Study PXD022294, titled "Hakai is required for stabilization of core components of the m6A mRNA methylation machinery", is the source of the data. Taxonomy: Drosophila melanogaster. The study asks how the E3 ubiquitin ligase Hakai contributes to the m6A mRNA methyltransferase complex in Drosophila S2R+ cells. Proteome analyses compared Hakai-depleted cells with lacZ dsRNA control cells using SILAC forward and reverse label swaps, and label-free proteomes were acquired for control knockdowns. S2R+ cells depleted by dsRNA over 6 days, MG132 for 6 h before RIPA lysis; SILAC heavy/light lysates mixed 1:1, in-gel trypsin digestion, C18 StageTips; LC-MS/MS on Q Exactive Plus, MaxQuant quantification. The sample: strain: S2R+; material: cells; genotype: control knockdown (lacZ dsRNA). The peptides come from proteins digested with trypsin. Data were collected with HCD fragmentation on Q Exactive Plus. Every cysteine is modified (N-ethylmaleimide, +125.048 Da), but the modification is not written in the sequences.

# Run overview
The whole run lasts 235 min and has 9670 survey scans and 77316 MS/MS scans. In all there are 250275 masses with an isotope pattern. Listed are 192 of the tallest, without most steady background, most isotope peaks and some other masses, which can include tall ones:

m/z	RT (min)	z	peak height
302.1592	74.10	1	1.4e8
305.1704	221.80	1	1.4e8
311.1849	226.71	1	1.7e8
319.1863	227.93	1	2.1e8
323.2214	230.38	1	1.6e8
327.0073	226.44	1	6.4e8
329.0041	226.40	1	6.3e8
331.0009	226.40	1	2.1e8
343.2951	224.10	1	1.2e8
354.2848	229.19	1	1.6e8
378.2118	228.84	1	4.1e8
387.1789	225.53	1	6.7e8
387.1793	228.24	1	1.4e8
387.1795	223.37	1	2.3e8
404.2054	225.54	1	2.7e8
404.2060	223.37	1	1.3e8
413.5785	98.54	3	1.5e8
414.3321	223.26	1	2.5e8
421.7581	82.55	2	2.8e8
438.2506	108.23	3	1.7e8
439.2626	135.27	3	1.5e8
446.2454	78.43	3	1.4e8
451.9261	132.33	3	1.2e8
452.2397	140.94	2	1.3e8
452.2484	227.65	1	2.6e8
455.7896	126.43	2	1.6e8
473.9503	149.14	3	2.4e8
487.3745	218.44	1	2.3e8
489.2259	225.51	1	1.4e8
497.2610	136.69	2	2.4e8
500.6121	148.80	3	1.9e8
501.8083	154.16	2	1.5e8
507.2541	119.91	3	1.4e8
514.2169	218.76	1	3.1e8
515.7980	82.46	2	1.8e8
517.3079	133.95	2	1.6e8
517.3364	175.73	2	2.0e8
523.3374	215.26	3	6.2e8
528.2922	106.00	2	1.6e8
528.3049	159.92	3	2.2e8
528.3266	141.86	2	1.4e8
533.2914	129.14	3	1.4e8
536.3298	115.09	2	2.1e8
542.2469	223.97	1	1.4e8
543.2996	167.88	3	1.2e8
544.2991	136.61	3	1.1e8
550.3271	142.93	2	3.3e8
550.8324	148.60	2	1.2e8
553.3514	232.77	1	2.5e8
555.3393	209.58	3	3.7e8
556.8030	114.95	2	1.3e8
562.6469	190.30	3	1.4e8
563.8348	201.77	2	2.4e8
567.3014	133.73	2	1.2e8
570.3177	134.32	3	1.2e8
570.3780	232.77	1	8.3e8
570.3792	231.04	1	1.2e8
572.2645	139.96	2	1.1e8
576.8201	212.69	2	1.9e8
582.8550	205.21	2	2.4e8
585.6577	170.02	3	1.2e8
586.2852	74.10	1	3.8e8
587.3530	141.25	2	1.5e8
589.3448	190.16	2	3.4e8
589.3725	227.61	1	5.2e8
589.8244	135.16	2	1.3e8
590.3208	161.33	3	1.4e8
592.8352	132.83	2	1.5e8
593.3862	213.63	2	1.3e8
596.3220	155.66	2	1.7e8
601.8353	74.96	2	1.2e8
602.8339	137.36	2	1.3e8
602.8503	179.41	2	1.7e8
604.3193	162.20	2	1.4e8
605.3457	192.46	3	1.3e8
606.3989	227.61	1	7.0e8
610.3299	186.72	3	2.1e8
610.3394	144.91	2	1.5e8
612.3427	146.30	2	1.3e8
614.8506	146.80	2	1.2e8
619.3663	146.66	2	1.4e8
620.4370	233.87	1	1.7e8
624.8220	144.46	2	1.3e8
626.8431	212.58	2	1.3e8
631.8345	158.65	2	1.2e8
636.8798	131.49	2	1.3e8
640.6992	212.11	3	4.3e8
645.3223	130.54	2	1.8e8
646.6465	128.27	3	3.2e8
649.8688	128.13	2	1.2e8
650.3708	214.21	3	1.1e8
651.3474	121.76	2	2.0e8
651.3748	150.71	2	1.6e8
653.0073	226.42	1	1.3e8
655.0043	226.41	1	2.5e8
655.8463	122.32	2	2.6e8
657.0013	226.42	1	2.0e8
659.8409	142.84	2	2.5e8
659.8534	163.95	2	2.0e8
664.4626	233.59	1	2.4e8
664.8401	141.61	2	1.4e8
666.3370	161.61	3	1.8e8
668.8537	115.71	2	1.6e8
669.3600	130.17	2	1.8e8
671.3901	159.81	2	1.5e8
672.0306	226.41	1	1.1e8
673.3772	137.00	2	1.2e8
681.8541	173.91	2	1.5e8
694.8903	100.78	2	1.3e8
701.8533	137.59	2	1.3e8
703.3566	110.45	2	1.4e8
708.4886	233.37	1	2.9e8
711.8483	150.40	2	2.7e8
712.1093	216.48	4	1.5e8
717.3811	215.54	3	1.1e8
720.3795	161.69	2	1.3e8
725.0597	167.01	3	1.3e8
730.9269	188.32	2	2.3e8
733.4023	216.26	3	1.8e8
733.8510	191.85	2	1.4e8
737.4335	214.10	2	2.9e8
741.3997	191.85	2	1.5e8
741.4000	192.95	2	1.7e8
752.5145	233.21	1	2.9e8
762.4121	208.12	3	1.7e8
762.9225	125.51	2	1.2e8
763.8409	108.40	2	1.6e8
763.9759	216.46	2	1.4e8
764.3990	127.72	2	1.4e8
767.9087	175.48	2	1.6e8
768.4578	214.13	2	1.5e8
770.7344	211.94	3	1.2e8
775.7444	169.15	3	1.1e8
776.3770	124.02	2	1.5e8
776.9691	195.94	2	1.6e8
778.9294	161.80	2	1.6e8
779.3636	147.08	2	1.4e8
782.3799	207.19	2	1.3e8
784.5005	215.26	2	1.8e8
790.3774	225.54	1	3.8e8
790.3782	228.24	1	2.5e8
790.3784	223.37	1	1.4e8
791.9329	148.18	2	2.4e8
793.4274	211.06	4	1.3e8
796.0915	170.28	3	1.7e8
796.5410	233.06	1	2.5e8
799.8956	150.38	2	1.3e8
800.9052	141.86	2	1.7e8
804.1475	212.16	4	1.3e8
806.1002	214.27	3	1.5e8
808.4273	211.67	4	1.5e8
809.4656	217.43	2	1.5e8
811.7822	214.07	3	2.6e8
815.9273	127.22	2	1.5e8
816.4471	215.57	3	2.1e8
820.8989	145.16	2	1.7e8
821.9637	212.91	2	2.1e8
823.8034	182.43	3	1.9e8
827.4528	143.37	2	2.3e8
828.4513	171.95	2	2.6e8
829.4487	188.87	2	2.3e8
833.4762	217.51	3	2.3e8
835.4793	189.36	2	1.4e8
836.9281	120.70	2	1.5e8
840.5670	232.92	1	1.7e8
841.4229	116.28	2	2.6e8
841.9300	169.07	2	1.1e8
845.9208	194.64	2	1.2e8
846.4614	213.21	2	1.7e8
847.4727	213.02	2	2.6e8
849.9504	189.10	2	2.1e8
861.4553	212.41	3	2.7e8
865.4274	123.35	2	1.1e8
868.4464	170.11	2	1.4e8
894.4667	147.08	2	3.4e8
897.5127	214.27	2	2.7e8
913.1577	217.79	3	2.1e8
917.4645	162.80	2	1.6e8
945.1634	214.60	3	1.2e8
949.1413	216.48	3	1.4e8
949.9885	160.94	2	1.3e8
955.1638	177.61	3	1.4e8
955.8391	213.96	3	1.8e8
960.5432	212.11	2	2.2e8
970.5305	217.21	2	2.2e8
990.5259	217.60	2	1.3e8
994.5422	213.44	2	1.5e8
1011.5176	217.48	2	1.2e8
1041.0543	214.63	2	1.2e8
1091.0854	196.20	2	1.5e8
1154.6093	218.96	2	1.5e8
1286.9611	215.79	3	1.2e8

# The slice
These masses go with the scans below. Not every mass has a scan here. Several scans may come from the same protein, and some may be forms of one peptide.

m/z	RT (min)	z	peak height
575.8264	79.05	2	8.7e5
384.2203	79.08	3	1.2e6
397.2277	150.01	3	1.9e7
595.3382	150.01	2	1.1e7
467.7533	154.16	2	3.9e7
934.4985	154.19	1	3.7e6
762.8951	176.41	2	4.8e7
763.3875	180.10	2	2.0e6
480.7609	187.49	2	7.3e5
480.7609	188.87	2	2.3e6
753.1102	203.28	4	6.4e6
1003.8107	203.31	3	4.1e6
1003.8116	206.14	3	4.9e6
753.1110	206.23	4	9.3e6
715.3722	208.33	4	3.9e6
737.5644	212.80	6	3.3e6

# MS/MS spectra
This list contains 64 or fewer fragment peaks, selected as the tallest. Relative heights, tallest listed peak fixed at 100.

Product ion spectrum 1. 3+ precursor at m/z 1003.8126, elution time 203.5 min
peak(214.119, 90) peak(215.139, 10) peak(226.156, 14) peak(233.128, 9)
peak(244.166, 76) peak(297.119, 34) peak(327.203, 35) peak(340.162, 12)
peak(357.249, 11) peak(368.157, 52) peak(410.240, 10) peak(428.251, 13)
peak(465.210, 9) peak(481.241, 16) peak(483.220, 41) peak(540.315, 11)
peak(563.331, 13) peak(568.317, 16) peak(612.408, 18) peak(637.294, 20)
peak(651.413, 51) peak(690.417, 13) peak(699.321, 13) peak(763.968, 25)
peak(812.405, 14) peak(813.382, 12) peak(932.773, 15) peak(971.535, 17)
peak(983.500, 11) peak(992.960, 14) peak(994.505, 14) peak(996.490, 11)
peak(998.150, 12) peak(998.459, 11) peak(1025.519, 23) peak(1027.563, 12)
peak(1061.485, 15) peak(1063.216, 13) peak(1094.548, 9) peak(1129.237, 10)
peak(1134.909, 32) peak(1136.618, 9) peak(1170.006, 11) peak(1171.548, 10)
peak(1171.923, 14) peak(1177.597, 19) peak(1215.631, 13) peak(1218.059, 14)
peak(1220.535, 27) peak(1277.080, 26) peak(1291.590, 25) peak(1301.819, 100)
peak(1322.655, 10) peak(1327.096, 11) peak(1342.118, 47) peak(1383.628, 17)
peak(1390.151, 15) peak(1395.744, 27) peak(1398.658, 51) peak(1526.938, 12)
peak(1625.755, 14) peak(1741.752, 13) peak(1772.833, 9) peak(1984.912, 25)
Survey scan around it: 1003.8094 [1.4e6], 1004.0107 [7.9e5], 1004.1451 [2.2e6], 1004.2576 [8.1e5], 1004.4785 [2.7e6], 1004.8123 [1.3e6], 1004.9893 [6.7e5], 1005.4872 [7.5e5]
Fragment annotation:
244.166,y2
357.249,y3
1027.563,y8
1625.755,y13
813.382,y13++
1772.833,y14
1984.912,y16
992.960,y16++
1061.485,y17++
1218.059,y20++
1291.590,y21++
1342.118,y22++
1398.658,y23++
932.773,y23+++
214.119,b2
327.203,b3
428.251,b4
1025.519,b9
1327.096,b22++
1383.628,b23++
226.156,y2-H2O
1390.151,y23-NH3++
410.240,b4-H2O
Possible sequences:
1) NVLTFNAQHPDFPCSADQLEHYIPK - 0.90
From: Dynein heavy chain, cytoplasmic (Dhc64C, P37276)

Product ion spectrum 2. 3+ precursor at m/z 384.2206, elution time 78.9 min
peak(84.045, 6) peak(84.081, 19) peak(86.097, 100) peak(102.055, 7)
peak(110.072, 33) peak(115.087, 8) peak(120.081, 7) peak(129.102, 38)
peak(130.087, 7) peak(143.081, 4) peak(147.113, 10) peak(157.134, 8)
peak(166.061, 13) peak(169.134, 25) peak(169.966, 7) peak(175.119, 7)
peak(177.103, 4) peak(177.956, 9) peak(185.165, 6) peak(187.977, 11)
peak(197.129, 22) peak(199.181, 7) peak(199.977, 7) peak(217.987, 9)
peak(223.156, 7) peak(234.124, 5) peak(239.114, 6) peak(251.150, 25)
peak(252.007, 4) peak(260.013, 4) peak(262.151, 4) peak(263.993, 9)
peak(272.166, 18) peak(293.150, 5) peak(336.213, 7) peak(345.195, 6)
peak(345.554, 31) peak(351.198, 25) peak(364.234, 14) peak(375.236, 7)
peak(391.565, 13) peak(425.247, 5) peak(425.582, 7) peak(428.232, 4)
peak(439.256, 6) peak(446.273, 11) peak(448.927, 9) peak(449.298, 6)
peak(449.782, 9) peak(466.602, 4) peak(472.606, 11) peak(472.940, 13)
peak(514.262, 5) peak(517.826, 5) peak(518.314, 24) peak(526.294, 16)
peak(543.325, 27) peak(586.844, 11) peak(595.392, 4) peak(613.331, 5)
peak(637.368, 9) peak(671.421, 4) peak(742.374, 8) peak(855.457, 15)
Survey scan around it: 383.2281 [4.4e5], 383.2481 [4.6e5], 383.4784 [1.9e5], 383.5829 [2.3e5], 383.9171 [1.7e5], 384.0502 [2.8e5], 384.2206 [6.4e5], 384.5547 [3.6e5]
Fragment annotation:
147.113,y1
514.262,y4
613.331,y5
742.374,y6
855.457,y7
428.232,y7++
526.294,y9++
351.198,y9+++
197.129,b2
129.102,y1-H2O
130.087,y1-NH3
169.134,a2
439.256,internal PVIE
84.045,imm. E-H2O
84.081,imm. K-NH3
86.097,imm. L/I
102.055,imm. E
110.072,imm. H
Possible sequences:
1) VPVIEVETHK - 0.99
From: Dynein heavy chain, cytoplasmic (Dhc64C, P37276)

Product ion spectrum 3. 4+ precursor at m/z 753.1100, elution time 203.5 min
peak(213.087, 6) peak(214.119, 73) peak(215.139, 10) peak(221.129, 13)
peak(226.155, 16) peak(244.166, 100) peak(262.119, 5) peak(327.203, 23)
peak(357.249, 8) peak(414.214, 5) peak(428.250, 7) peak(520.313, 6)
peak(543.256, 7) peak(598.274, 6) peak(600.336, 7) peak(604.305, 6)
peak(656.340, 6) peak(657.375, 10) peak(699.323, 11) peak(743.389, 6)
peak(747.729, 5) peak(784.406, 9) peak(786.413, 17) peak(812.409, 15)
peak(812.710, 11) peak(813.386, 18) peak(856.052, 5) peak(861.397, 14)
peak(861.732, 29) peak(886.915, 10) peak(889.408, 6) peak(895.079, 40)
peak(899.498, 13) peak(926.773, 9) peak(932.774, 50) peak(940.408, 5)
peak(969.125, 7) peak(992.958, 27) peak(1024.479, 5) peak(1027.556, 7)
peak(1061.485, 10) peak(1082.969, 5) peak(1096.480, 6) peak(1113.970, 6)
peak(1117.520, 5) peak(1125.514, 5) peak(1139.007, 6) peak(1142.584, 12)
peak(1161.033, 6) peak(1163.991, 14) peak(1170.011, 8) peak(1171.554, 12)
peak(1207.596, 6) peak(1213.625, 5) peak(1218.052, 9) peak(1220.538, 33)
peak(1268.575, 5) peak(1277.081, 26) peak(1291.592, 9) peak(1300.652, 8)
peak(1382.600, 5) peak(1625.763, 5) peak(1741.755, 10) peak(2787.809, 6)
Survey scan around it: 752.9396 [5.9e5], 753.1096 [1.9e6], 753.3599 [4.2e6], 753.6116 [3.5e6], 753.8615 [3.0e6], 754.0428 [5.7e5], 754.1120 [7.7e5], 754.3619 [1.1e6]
Same neutral mass as scan 1, at another charge and at about the same time. Recurring here: that scan's y8, y13, y13++, y16++, y17++, y20++, y21++ and y23+++.
Fragment annotation:
244.166,y2
357.249,y3
520.313,y4
657.375,y5
786.413,y6
899.498,y7
1027.556,y8
1142.584,y9
1213.625,y10
1300.652,y11
1625.763,y13
813.386,y13++
886.915,y14++
992.958,y16++
1061.485,y17++
1125.514,y18++
1161.033,y19++
1218.052,y20++
1291.592,y21++
861.397,y21+++
895.079,y22+++
932.774,y23+++
214.119,b2
327.203,b3
428.250,b4
226.155,y2-H2O
213.087,internal PD
215.139,internal LT
262.119,internal FN
414.214,internal HYI
543.256,internal LEHY
861.732,y21+++ M+1
Possible sequences:
1) NVLTFNAQHPDFPCSADQLEHYIPK - 0.99
From: Dynein heavy chain, cytoplasmic (Dhc64C, P37276)

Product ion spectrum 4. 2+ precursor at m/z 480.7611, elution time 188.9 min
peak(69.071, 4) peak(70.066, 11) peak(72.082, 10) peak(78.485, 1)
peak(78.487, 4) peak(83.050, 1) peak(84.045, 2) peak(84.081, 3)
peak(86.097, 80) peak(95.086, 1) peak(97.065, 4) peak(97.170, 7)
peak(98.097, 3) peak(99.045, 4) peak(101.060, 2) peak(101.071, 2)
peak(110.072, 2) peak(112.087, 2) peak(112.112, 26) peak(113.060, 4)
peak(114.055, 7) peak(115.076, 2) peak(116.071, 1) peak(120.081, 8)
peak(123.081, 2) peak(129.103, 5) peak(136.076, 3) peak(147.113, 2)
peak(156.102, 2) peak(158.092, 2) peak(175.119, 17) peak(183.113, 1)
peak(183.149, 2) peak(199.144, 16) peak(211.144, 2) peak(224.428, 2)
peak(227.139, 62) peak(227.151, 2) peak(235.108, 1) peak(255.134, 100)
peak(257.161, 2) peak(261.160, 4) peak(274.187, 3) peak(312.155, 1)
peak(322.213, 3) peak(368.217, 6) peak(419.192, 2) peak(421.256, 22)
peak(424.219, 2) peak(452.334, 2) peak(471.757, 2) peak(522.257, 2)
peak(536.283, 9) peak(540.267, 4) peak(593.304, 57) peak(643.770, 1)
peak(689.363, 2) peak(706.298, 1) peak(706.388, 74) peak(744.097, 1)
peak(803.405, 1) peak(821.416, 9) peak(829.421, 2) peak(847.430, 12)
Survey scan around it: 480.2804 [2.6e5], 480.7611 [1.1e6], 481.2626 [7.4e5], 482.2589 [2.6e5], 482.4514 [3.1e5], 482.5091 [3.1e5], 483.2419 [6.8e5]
Fragment annotation:
175.119,y1
274.187,y2
421.256,y3
536.283,y4
593.304,y5
706.388,y6
821.416,y7
255.134,b2
368.217,b3
540.267,b5
158.092,y1-NH3
257.161,y2-NH3
689.363,y6-NH3
803.405,y7-H2O
522.257,b5-H2O
112.112,a1
227.139,a2
471.757,precursor-H2O++
419.192,internal GDFV
72.082,imm. V
86.097,imm. L/I
112.087,imm. R-NH3
120.081,imm. F
Possible sequences:
1) (+26)-IDLGDFVR - 0.60
From: Dynein heavy chain, cytoplasmic (Dhc64C, P37276), if the peptide is right

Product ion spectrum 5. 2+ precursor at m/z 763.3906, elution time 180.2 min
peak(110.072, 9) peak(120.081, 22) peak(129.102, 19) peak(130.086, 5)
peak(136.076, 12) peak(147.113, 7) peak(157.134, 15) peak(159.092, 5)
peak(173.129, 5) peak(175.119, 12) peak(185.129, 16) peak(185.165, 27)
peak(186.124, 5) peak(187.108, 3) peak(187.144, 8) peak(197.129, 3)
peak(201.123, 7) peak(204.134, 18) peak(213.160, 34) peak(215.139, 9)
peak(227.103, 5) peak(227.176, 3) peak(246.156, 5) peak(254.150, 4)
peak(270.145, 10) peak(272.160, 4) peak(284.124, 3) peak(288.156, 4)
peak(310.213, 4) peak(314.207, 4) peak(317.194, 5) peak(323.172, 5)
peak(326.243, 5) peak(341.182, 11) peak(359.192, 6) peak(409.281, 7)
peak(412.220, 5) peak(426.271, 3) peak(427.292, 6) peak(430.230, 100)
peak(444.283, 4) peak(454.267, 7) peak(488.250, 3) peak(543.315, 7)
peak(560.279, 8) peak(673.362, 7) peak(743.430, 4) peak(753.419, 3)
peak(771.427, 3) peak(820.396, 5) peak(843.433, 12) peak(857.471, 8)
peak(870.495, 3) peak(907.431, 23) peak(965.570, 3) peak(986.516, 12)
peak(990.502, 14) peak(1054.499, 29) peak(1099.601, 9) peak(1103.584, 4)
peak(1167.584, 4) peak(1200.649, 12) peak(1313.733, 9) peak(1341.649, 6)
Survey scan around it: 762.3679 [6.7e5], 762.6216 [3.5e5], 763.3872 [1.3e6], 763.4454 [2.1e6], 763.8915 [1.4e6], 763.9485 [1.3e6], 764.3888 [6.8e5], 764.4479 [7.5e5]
Fragment annotation:
175.119,y1
246.156,y2
317.194,y3
560.279,y5
673.362,y6
820.396,y7
907.431,y8
1054.499,y9
1167.584,y10
1341.649,y12
185.129,b2
272.160,b3
359.192,b4
843.433,y8-CH4SO
990.502,y9-CH4SO
1103.584,y10-CH4SO
254.150,b3-H2O
341.182,b4-H2O
454.267,b5-H2O
157.134,a2
270.145,internal LSS-H2O
288.156,internal LSS
120.081,imm. F
Possible sequences:
1) ALSSLFSM(ox)LNQ(deam)AAR - 0.65
2) ALSSLFSM(ox)LN(deam)QAAR - 0.30
From: Dynein heavy chain, cytoplasmic (Dhc64C, P37276)

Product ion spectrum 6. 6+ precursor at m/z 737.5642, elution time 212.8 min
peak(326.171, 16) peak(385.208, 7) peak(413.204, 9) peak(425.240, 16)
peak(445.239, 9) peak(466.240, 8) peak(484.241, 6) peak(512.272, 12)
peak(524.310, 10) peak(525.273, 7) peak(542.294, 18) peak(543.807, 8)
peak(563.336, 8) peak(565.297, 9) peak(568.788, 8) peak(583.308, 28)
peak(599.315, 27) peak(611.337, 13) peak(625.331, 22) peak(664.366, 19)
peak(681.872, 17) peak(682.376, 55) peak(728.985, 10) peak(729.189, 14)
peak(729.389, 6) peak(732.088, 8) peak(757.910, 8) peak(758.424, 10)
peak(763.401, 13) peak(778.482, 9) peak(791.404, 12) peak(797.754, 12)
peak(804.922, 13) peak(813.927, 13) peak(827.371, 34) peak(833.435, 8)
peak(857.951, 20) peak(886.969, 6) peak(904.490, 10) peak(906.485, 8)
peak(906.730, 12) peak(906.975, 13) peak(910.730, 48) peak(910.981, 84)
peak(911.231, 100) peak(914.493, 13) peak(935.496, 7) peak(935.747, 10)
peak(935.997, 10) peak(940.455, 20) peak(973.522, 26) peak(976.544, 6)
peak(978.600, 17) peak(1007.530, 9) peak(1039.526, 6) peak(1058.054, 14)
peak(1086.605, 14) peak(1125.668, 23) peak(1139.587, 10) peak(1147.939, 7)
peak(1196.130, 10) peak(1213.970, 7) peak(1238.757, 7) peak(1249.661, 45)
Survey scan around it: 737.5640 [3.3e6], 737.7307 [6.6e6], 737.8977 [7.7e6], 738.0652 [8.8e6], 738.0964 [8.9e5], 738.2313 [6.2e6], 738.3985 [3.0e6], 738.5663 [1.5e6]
Fragment annotation:
445.239,y5
542.294,y6
599.315,y7
827.371,y8
940.455,y9
1039.526,y10
1249.661,y12
625.331,y12++
757.910,y14++
857.951,y16++
914.493,y17++
1007.530,y18++
1058.054,y19++
1139.587,y20++
1196.130,y21++
797.754,y21+++
1147.939,y30+++
1213.970,y32+++
583.308,b6
682.376,b7
565.297,b6-H2O
664.366,b7-H2O
906.485,b17-H2O++
906.975,b17-NH3++
326.171,internal PDI
413.204,internal SPDI
425.240,internal PDIV
466.240,internal AEHK
524.310,internal PDIVV
Possible sequences:
1) VASPDIVVPTLDTVRHESLLYTWLAEHKPLVLCGPPGSGK - 0.90
From: Dynein heavy chain, cytoplasmic (Dhc64C, P37276)

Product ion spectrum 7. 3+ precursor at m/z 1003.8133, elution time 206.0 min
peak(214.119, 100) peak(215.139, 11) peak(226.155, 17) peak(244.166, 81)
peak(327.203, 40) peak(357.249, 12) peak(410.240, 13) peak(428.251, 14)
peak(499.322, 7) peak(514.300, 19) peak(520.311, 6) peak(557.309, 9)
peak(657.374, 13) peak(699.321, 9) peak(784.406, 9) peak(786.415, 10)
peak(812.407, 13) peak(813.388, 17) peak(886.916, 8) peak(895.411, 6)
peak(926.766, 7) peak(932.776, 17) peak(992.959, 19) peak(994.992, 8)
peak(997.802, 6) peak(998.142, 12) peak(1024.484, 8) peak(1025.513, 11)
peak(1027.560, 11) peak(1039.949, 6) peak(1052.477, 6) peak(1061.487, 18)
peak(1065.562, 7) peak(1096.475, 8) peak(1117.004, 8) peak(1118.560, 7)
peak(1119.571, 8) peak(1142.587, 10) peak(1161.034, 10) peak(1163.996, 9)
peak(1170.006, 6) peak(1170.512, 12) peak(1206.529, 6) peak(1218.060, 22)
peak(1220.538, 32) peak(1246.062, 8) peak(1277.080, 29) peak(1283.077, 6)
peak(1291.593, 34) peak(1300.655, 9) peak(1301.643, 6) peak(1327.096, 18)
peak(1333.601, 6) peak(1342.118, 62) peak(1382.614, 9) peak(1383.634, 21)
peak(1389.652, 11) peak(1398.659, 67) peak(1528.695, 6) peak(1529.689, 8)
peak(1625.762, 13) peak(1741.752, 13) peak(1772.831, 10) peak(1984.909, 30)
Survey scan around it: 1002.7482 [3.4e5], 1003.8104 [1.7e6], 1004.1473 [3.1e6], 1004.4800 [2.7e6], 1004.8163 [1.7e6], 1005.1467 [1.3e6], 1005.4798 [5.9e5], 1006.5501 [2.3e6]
Same precursor as scan 1, but 2 min later. Shared peaks include scan 1's y16, y16++, y17++, y20++, y21++, y22++, y23++ and y23+++.
Fragment annotation:
244.166,y2
357.249,y3
520.311,y4
657.374,y5
786.415,y6
1027.560,y8
1142.587,y9
1300.655,y11
1625.762,y13
813.388,y13++
1772.831,y14
886.916,y14++
1984.909,y16
992.959,y16++
1061.487,y17++
1161.034,y19++
1218.060,y20++
1291.593,y21++
1342.118,y22++
1398.659,y23++
932.776,y23+++
214.119,b2
327.203,b3
428.251,b4
1025.513,b9
1327.096,b22++
1383.634,b23++
226.155,y2-H2O
1052.477,y17-H2O++
1117.004,y18-NH3++
1283.077,y21-NH3++
1333.601,y22-NH3++
1389.652,y23-H2O++
410.240,b4-H2O
557.309,b5-H2O
997.802,precursor-H2O+++
998.142,precursor-NH3+++
215.139,internal LT
Possible sequences:
1) NVLTFNAQHPDFPCSADQLEHYIPK - 0.99
From: Dynein heavy chain, cytoplasmic (Dhc64C, P37276)

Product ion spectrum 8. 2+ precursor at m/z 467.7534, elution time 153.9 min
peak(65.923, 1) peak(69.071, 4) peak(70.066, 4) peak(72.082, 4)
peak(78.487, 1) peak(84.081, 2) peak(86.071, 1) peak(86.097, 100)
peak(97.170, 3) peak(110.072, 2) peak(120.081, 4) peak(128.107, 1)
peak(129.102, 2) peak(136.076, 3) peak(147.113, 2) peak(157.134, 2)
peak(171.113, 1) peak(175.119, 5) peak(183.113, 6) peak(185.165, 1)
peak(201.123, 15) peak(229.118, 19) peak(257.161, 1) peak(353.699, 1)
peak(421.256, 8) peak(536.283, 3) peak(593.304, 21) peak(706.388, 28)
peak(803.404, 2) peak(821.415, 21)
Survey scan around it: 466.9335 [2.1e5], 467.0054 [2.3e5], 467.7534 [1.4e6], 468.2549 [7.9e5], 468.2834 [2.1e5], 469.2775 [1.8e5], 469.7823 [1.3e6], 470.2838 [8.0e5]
Fragment annotation:
175.119,y1
421.256,y3
536.283,y4
593.304,y5
706.388,y6
353.699,y6++
821.415,y7
229.118,b2
257.161,y2-NH3
803.404,y7-H2O
201.123,a2
171.113,internal LG
72.082,imm. V
86.097,imm. L/I
120.081,imm. F
Possible sequences:
1) IDLGDFVR - 0.99
From: Dynein heavy chain, cytoplasmic (Dhc64C, P37276)

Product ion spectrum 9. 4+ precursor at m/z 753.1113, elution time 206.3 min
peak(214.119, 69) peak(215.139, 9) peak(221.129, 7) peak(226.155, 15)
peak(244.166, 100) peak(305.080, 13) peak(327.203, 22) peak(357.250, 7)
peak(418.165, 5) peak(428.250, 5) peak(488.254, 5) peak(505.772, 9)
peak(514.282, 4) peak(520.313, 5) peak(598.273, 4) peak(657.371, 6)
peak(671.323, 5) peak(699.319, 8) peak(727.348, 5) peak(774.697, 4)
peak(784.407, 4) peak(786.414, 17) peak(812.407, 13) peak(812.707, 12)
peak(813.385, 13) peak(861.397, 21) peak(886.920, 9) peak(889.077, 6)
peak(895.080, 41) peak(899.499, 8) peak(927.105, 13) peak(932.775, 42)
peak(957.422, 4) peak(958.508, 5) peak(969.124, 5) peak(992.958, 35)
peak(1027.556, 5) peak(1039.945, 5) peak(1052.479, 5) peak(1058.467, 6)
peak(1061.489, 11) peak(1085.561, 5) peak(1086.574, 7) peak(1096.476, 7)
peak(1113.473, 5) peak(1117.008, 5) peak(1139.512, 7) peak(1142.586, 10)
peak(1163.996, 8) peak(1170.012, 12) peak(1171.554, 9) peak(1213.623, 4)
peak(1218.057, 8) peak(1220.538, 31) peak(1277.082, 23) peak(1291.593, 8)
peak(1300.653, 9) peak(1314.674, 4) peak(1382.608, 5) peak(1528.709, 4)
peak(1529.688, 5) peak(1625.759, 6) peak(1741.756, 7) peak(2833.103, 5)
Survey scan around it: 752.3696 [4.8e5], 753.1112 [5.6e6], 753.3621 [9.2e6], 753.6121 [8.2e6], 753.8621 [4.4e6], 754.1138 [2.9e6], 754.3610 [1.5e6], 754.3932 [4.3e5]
The same neutral mass as scan 1, in a different charge state, but 3 min later. Recurring here: that scan's y8, y13, y13++, y16++, y17++, y20++, y21++ and y23+++.
Fragment annotation:
244.166,y2
357.250,y3
520.313,y4
657.371,y5
786.414,y6
899.499,y7
1027.556,y8
514.282,y8++
1142.586,y9
1213.623,y10
1300.653,y11
1528.709,y12
1625.759,y13
813.385,y13++
886.920,y14++
992.958,y16++
1061.489,y17++
1218.057,y20++
1291.593,y21++
861.397,y21+++
895.080,y22+++
932.775,y23+++
214.119,b2
327.203,b3
428.250,b4
226.155,y2-H2O
505.772,y8-NH3++
1052.479,y17-H2O++
1117.008,y18-NH3++
215.139,internal LT
Possible sequences:
1) NVLTFNAQHPDFPCSADQLEHYIPK - 0.99
From: Dynein heavy chain, cytoplasmic (Dhc64C, P37276)

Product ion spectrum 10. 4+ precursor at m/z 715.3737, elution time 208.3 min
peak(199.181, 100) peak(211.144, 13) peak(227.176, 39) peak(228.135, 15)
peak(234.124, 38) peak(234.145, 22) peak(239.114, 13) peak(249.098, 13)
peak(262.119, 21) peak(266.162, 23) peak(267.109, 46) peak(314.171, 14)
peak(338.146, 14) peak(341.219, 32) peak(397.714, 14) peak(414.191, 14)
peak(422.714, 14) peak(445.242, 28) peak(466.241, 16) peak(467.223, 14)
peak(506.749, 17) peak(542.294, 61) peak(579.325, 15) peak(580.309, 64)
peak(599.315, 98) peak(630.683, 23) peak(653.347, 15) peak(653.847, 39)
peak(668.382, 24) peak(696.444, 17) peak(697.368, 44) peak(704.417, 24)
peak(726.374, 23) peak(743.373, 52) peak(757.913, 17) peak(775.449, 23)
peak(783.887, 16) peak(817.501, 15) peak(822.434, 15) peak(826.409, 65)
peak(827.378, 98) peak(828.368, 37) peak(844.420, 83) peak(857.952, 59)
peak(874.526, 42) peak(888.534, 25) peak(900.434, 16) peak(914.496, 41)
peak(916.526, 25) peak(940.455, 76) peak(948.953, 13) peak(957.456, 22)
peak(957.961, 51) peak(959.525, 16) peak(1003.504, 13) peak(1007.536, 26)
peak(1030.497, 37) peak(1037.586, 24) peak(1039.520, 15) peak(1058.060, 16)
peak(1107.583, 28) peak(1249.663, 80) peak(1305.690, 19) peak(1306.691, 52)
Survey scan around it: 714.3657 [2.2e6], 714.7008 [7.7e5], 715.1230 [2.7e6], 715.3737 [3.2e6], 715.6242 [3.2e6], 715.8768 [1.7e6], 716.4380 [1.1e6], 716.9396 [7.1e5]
Fragment annotation:
445.242,y5
542.294,y6
599.315,y7
827.378,y8
414.191,y8++
940.455,y9
1039.520,y10
1249.663,y12
757.913,y14++
822.434,y15++
857.952,y16++
914.496,y17++
1007.536,y18++
1058.060,y19++
267.109,b2
467.223,b4
580.309,b5
743.373,b6
844.420,b7
422.714,b7++
1030.497,b8
959.525,b16++
249.098,b2-H2O
826.409,b7-H2O
506.749,b8-H2O++
239.114,a2
199.181,internal LL-CO
211.144,internal PL
227.176,internal LL
266.162,internal HK
314.171,internal LAE
338.146,internal AEH
466.241,internal AEHK
Possible sequences:
1) HESLLYTWLAEHKPLVLCGPPGSGK picked at isotope +1 - 0.99
From: Dynein heavy chain, cytoplasmic (Dhc64C, P37276)

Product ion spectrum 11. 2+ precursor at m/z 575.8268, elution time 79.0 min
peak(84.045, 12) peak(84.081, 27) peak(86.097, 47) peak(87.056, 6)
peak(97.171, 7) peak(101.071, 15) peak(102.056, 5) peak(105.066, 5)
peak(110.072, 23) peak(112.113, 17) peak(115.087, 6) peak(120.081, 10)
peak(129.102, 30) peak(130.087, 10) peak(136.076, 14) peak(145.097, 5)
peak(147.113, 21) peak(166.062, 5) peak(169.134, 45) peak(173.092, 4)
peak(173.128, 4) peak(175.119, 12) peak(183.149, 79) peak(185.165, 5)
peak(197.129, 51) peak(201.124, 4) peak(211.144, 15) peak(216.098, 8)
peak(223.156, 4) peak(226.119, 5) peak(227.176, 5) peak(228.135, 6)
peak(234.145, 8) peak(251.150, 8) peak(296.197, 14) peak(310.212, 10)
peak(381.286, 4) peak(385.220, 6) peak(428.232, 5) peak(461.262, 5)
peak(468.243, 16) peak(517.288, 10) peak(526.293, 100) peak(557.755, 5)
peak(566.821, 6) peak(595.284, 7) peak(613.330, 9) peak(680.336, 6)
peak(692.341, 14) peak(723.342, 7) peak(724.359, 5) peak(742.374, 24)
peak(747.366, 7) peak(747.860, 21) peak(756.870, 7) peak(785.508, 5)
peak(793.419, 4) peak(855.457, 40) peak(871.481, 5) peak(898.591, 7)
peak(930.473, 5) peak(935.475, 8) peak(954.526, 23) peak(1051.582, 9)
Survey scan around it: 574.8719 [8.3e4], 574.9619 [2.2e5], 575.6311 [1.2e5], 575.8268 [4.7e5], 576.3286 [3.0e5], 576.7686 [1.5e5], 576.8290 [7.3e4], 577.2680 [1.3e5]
Same neutral mass as scan 2, at another charge and at about the same time. The peaks in common include that scan's b2, y1, y5, y6, y7, y7++ and y9++.
Fragment annotation:
147.113,y1
385.220,y3
613.330,y5
742.374,y6
855.457,y7
428.232,y7++
954.526,y8
1051.582,y9
526.293,y9++
197.129,b2
296.197,b3
129.102,y1-H2O
130.087,y1-NH3
724.359,y6-H2O
517.288,y9-H2O++
169.134,a2
566.821,precursor-H2O++
310.212,internal PVI
84.045,imm. E-H2O
84.081,imm. K-NH3
86.097,imm. L/I
102.056,imm. E
110.072,imm. H
Possible sequences:
1) VPVIEVETHK - 0.99
From: Dynein heavy chain, cytoplasmic (Dhc64C, P37276)

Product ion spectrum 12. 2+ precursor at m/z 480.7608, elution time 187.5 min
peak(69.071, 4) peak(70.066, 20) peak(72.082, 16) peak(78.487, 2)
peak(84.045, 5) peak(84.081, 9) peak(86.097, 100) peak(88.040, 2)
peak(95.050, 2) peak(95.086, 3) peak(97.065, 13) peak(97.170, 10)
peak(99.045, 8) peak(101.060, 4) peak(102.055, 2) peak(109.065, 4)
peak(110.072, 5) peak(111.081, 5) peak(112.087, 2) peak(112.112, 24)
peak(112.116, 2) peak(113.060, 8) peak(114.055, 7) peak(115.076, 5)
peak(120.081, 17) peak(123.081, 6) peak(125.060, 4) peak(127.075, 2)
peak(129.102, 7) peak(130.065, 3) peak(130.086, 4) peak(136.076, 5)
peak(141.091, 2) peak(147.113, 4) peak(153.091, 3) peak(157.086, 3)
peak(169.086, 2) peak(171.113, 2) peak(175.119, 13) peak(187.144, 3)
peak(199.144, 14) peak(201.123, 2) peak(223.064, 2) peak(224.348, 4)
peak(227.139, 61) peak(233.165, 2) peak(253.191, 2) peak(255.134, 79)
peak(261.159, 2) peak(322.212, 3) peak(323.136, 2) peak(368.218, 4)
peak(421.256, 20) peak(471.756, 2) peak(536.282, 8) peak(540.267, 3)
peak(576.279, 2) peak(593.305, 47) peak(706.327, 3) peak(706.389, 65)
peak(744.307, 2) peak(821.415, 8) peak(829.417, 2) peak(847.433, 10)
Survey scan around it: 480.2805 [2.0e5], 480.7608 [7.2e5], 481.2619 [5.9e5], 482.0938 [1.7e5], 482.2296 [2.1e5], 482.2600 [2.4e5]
Compared with scan 8, this peptide measures about 26.01 Da heavier. Recurring here: that scan's y1, y3, y4, y5, y6 and y7. Moved by the same mass: scan 8's b2 to 255.134.
Fragment annotation:
175.119,y1
421.256,y3
536.282,y4
593.305,y5
706.389,y6
821.415,y7
255.134,b2
368.218,b3
540.267,b5
576.279,y5-NH3
112.112,a1
227.139,a2
471.756,precursor-H2O++
171.113,internal LG
72.082,imm. V
86.097,imm. L/I
88.040,imm. D
112.087,imm. R-NH3
120.081,imm. F
Possible sequences:
1) (+26)-IDLGDFVR - 0.80
From: Dynein heavy chain, cytoplasmic (Dhc64C, P37276), if the peptide is right

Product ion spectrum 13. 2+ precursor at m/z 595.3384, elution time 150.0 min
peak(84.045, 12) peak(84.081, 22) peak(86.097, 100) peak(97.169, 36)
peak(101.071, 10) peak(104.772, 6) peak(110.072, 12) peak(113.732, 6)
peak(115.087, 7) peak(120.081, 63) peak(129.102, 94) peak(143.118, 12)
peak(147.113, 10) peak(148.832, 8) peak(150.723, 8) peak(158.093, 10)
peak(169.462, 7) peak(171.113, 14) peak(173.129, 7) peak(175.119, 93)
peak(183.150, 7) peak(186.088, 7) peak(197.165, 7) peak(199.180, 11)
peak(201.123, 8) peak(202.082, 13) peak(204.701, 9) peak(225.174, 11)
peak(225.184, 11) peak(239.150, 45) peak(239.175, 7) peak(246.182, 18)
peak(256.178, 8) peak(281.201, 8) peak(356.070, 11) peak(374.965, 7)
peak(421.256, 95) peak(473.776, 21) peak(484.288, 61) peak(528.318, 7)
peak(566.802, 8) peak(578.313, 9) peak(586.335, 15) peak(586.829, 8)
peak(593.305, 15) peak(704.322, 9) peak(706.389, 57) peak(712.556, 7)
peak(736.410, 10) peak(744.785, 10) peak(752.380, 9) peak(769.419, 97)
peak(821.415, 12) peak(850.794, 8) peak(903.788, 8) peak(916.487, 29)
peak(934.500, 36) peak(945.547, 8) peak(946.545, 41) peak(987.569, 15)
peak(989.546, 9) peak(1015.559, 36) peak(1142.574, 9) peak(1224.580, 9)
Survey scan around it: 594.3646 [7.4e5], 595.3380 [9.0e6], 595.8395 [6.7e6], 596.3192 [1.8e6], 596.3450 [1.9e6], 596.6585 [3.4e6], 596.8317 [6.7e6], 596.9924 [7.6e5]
Against scan 8, this peptide measures about 255.17 Da heavier. Shared peaks include scan 8's y1, y3, y5, y6 and y7. Shifted by that mass: that scan's b2 to 484.288 (b4 here).
Fragment annotation:
175.119,y1
421.256,y3
593.305,y5
706.389,y6
821.415,y7
934.500,y8
256.178,b2
484.288,b4
769.419,b7
916.487,b8
1015.559,b9
158.093,y1-NH3
239.150,b2-NH3
987.569,a9
586.335,precursor-H2O++
586.829,precursor-NH3++
143.118,internal LG-CO
171.113,internal LG
86.097,imm. L/I
120.081,imm. F
Possible sequences:
1) VRIDLGDFVR - 0.99
From: Dynein heavy chain, cytoplasmic (Dhc64C, P37276)

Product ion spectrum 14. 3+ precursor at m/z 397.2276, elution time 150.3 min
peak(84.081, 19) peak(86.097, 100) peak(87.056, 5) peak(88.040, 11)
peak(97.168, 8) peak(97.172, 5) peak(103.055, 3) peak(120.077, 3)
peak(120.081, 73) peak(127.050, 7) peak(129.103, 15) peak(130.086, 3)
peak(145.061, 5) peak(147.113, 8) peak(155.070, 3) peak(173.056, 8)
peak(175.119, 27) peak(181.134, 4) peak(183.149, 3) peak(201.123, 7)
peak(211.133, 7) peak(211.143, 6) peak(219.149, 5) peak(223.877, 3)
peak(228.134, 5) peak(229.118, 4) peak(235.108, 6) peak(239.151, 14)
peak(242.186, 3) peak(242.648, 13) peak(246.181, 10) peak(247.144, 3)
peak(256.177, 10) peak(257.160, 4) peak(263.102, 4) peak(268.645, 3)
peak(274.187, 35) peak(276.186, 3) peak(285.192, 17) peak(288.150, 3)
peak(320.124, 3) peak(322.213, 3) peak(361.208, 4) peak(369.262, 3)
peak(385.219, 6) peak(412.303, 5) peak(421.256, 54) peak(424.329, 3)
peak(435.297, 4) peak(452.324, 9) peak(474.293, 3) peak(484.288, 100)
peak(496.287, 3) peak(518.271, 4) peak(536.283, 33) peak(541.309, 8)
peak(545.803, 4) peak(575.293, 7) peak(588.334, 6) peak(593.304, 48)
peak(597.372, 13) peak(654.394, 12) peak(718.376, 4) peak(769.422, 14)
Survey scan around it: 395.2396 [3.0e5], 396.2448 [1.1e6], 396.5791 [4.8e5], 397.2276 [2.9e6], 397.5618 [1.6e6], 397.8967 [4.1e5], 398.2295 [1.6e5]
Same neutral mass as scan 13, in a different charge state and at about the same time. Shared peaks include scan 13's b2, b4, b7, y1, y3 and y5.
Fragment annotation:
175.119,y1
274.187,y2
421.256,y3
211.133,y3++
536.283,y4
268.645,y4++
593.304,y5
545.803,y9++
256.177,b2
369.262,b3
484.288,b4
242.648,b4++
597.372,b5
654.394,b6
769.422,b7
257.160,y2-NH3
518.271,y4-H2O
575.293,y5-H2O
288.150,y5-H2O++
239.151,b2-NH3
120.077,b2-NH3++
145.061,internal GD-CO
173.056,internal GD
201.123,internal ID-CO
219.149,internal FV-CO
229.118,internal ID
235.108,internal DF-CO
247.144,internal FV
263.102,internal DF
320.124,internal GDF
385.219,internal RID
86.097,imm. L/I
88.040,imm. D
120.081,imm. F
Possible sequences:
1) VRIDLGDFVR - 0.99
From: Dynein heavy chain, cytoplasmic (Dhc64C, P37276)

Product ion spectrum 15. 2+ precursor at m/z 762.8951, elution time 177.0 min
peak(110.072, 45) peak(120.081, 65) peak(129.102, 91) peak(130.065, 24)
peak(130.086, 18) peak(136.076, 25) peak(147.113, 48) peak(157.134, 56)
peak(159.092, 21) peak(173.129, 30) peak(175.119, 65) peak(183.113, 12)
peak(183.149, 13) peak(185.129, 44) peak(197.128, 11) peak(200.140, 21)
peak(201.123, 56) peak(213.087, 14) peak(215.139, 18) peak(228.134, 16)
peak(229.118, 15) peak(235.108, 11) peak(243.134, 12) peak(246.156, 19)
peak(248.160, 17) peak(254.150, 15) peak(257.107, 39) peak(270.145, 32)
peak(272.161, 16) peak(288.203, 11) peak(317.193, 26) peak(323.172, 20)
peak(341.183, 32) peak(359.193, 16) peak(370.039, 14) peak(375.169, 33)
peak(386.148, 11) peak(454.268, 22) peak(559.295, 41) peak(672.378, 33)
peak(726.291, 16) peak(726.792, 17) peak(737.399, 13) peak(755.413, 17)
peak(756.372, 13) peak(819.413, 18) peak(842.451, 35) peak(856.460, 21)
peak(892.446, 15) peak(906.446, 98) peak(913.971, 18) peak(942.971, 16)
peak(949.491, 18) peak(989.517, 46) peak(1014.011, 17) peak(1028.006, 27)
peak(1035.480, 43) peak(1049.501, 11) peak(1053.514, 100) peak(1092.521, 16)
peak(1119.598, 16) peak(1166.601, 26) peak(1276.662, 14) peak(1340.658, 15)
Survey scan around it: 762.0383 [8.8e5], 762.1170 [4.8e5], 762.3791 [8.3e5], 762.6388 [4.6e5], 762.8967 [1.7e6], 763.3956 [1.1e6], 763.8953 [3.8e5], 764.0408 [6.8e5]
Fragment annotation:
175.119,y1
246.156,y2
317.193,y3
559.295,y5
672.378,y6
819.413,y7
906.446,y8
1053.514,y9
1166.601,y10
1340.658,y12
185.129,b2
272.161,b3
359.193,b4
755.413,y7-CH4SO
842.451,y8-CH4SO
989.517,y9-CH4SO
1276.662,y12-CH4SO
254.150,b3-H2O
341.183,b4-H2O
454.268,b5-H2O
157.134,a2
375.169,internal M(ox)LN
120.081,imm. F
Possible sequences:
1) ALSSLFSM(ox)LNQAAR - 0.99
From: Dynein heavy chain, cytoplasmic (Dhc64C, P37276)

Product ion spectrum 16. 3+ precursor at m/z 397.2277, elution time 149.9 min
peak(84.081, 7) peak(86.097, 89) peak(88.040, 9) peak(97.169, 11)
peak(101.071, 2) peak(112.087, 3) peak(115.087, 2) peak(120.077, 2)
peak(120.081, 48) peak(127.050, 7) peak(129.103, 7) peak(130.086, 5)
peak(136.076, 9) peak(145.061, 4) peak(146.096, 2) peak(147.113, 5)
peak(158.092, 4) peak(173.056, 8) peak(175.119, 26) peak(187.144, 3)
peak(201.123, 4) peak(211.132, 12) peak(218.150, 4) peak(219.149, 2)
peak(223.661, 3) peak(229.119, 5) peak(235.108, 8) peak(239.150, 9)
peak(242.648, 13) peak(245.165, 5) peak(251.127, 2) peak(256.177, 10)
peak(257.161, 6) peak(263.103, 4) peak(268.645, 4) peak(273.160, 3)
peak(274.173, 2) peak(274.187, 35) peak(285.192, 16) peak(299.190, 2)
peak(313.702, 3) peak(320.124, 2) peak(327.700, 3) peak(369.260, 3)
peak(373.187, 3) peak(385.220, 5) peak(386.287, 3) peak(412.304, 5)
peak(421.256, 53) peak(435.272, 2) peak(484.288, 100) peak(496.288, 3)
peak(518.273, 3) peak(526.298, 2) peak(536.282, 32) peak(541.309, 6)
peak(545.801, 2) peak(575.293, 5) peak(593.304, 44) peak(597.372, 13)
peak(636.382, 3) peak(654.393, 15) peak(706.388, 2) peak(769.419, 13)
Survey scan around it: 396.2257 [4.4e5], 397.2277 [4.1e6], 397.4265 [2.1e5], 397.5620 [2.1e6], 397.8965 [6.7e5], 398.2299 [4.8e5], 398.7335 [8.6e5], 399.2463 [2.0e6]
Same precursor as scan 14 and at about the same time. The peaks in common include that scan's y1, y2, y3, y3++, y4, y4++, y5 and y9++.
Fragment annotation:
175.119,y1
274.187,y2
421.256,y3
211.132,y3++
536.282,y4
268.645,y4++
593.304,y5
706.388,y6
545.801,y9++
256.177,b2
369.260,b3
484.288,b4
242.648,b4++
597.372,b5
299.190,b5++
654.393,b6
327.700,b6++
769.419,b7
158.092,y1-NH3
257.161,y2-NH3
518.273,y4-H2O
575.293,y5-H2O
239.150,b2-NH3
120.077,b2-NH3++
636.382,b6-H2O
145.061,internal GD-CO
173.056,internal GD
201.123,internal ID-CO
229.119,internal ID
235.108,internal DF-CO
263.103,internal DF
320.124,internal GDF
385.220,internal RID
86.097,imm. L/I
88.040,imm. D
112.087,imm. R-NH3
120.081,imm. F
Possible sequences:
1) VRIDLGDFVR - 0.99
From: Dynein heavy chain, cytoplasmic (Dhc64C, P37276)

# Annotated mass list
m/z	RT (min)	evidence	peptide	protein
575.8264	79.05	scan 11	VPVIEVETHK	Dhc64C
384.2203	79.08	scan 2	VPVIEVETHK	Dhc64C
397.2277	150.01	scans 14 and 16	VRIDLGDFVR	Dhc64C
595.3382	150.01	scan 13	VRIDLGDFVR	Dhc64C
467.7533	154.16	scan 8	IDLGDFVR	Dhc64C
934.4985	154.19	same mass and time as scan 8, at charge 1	IDLGDFVR	Dhc64C
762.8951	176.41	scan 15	ALSSLFSM(ox)LNQAAR	Dhc64C
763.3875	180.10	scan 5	ALSSLFSM(ox)LNQ(deam)AAR (site uncertain)	Dhc64C
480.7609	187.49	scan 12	(+26)-IDLGDFVR (uncertain)	Dhc64C, if the peptide is right
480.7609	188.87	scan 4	(+26)-IDLGDFVR (uncertain)	Dhc64C, if the peptide is right
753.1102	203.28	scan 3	NVLTFNAQHPDFPCSADQLEHYIPK	Dhc64C
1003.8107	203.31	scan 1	NVLTFNAQHPDFPCSADQLEHYIPK	Dhc64C
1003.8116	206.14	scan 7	NVLTFNAQHPDFPCSADQLEHYIPK	Dhc64C
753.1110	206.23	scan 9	NVLTFNAQHPDFPCSADQLEHYIPK	Dhc64C
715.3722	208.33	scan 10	HESLLYTWLAEHKPLVLCGPPGSGK picked at isotope +1	Dhc64C
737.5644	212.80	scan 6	VASPDIVVPTLDTVRHESLLYTWLAEHKPLVLCGPPGSGK	Dhc64C

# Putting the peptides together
- Scans 1, 2, 3, 5, 6, 7, 8, 9, 10, 11, 13, 14, 15 and 16: 7 peptides of Dynein heavy chain, cytoplasmic (Dhc64C, P37276). These scans cover residues 2439-2477, 2495-2504 and 2537-2586 of its 4639 residues. Scans 4 and 12 may belong here too.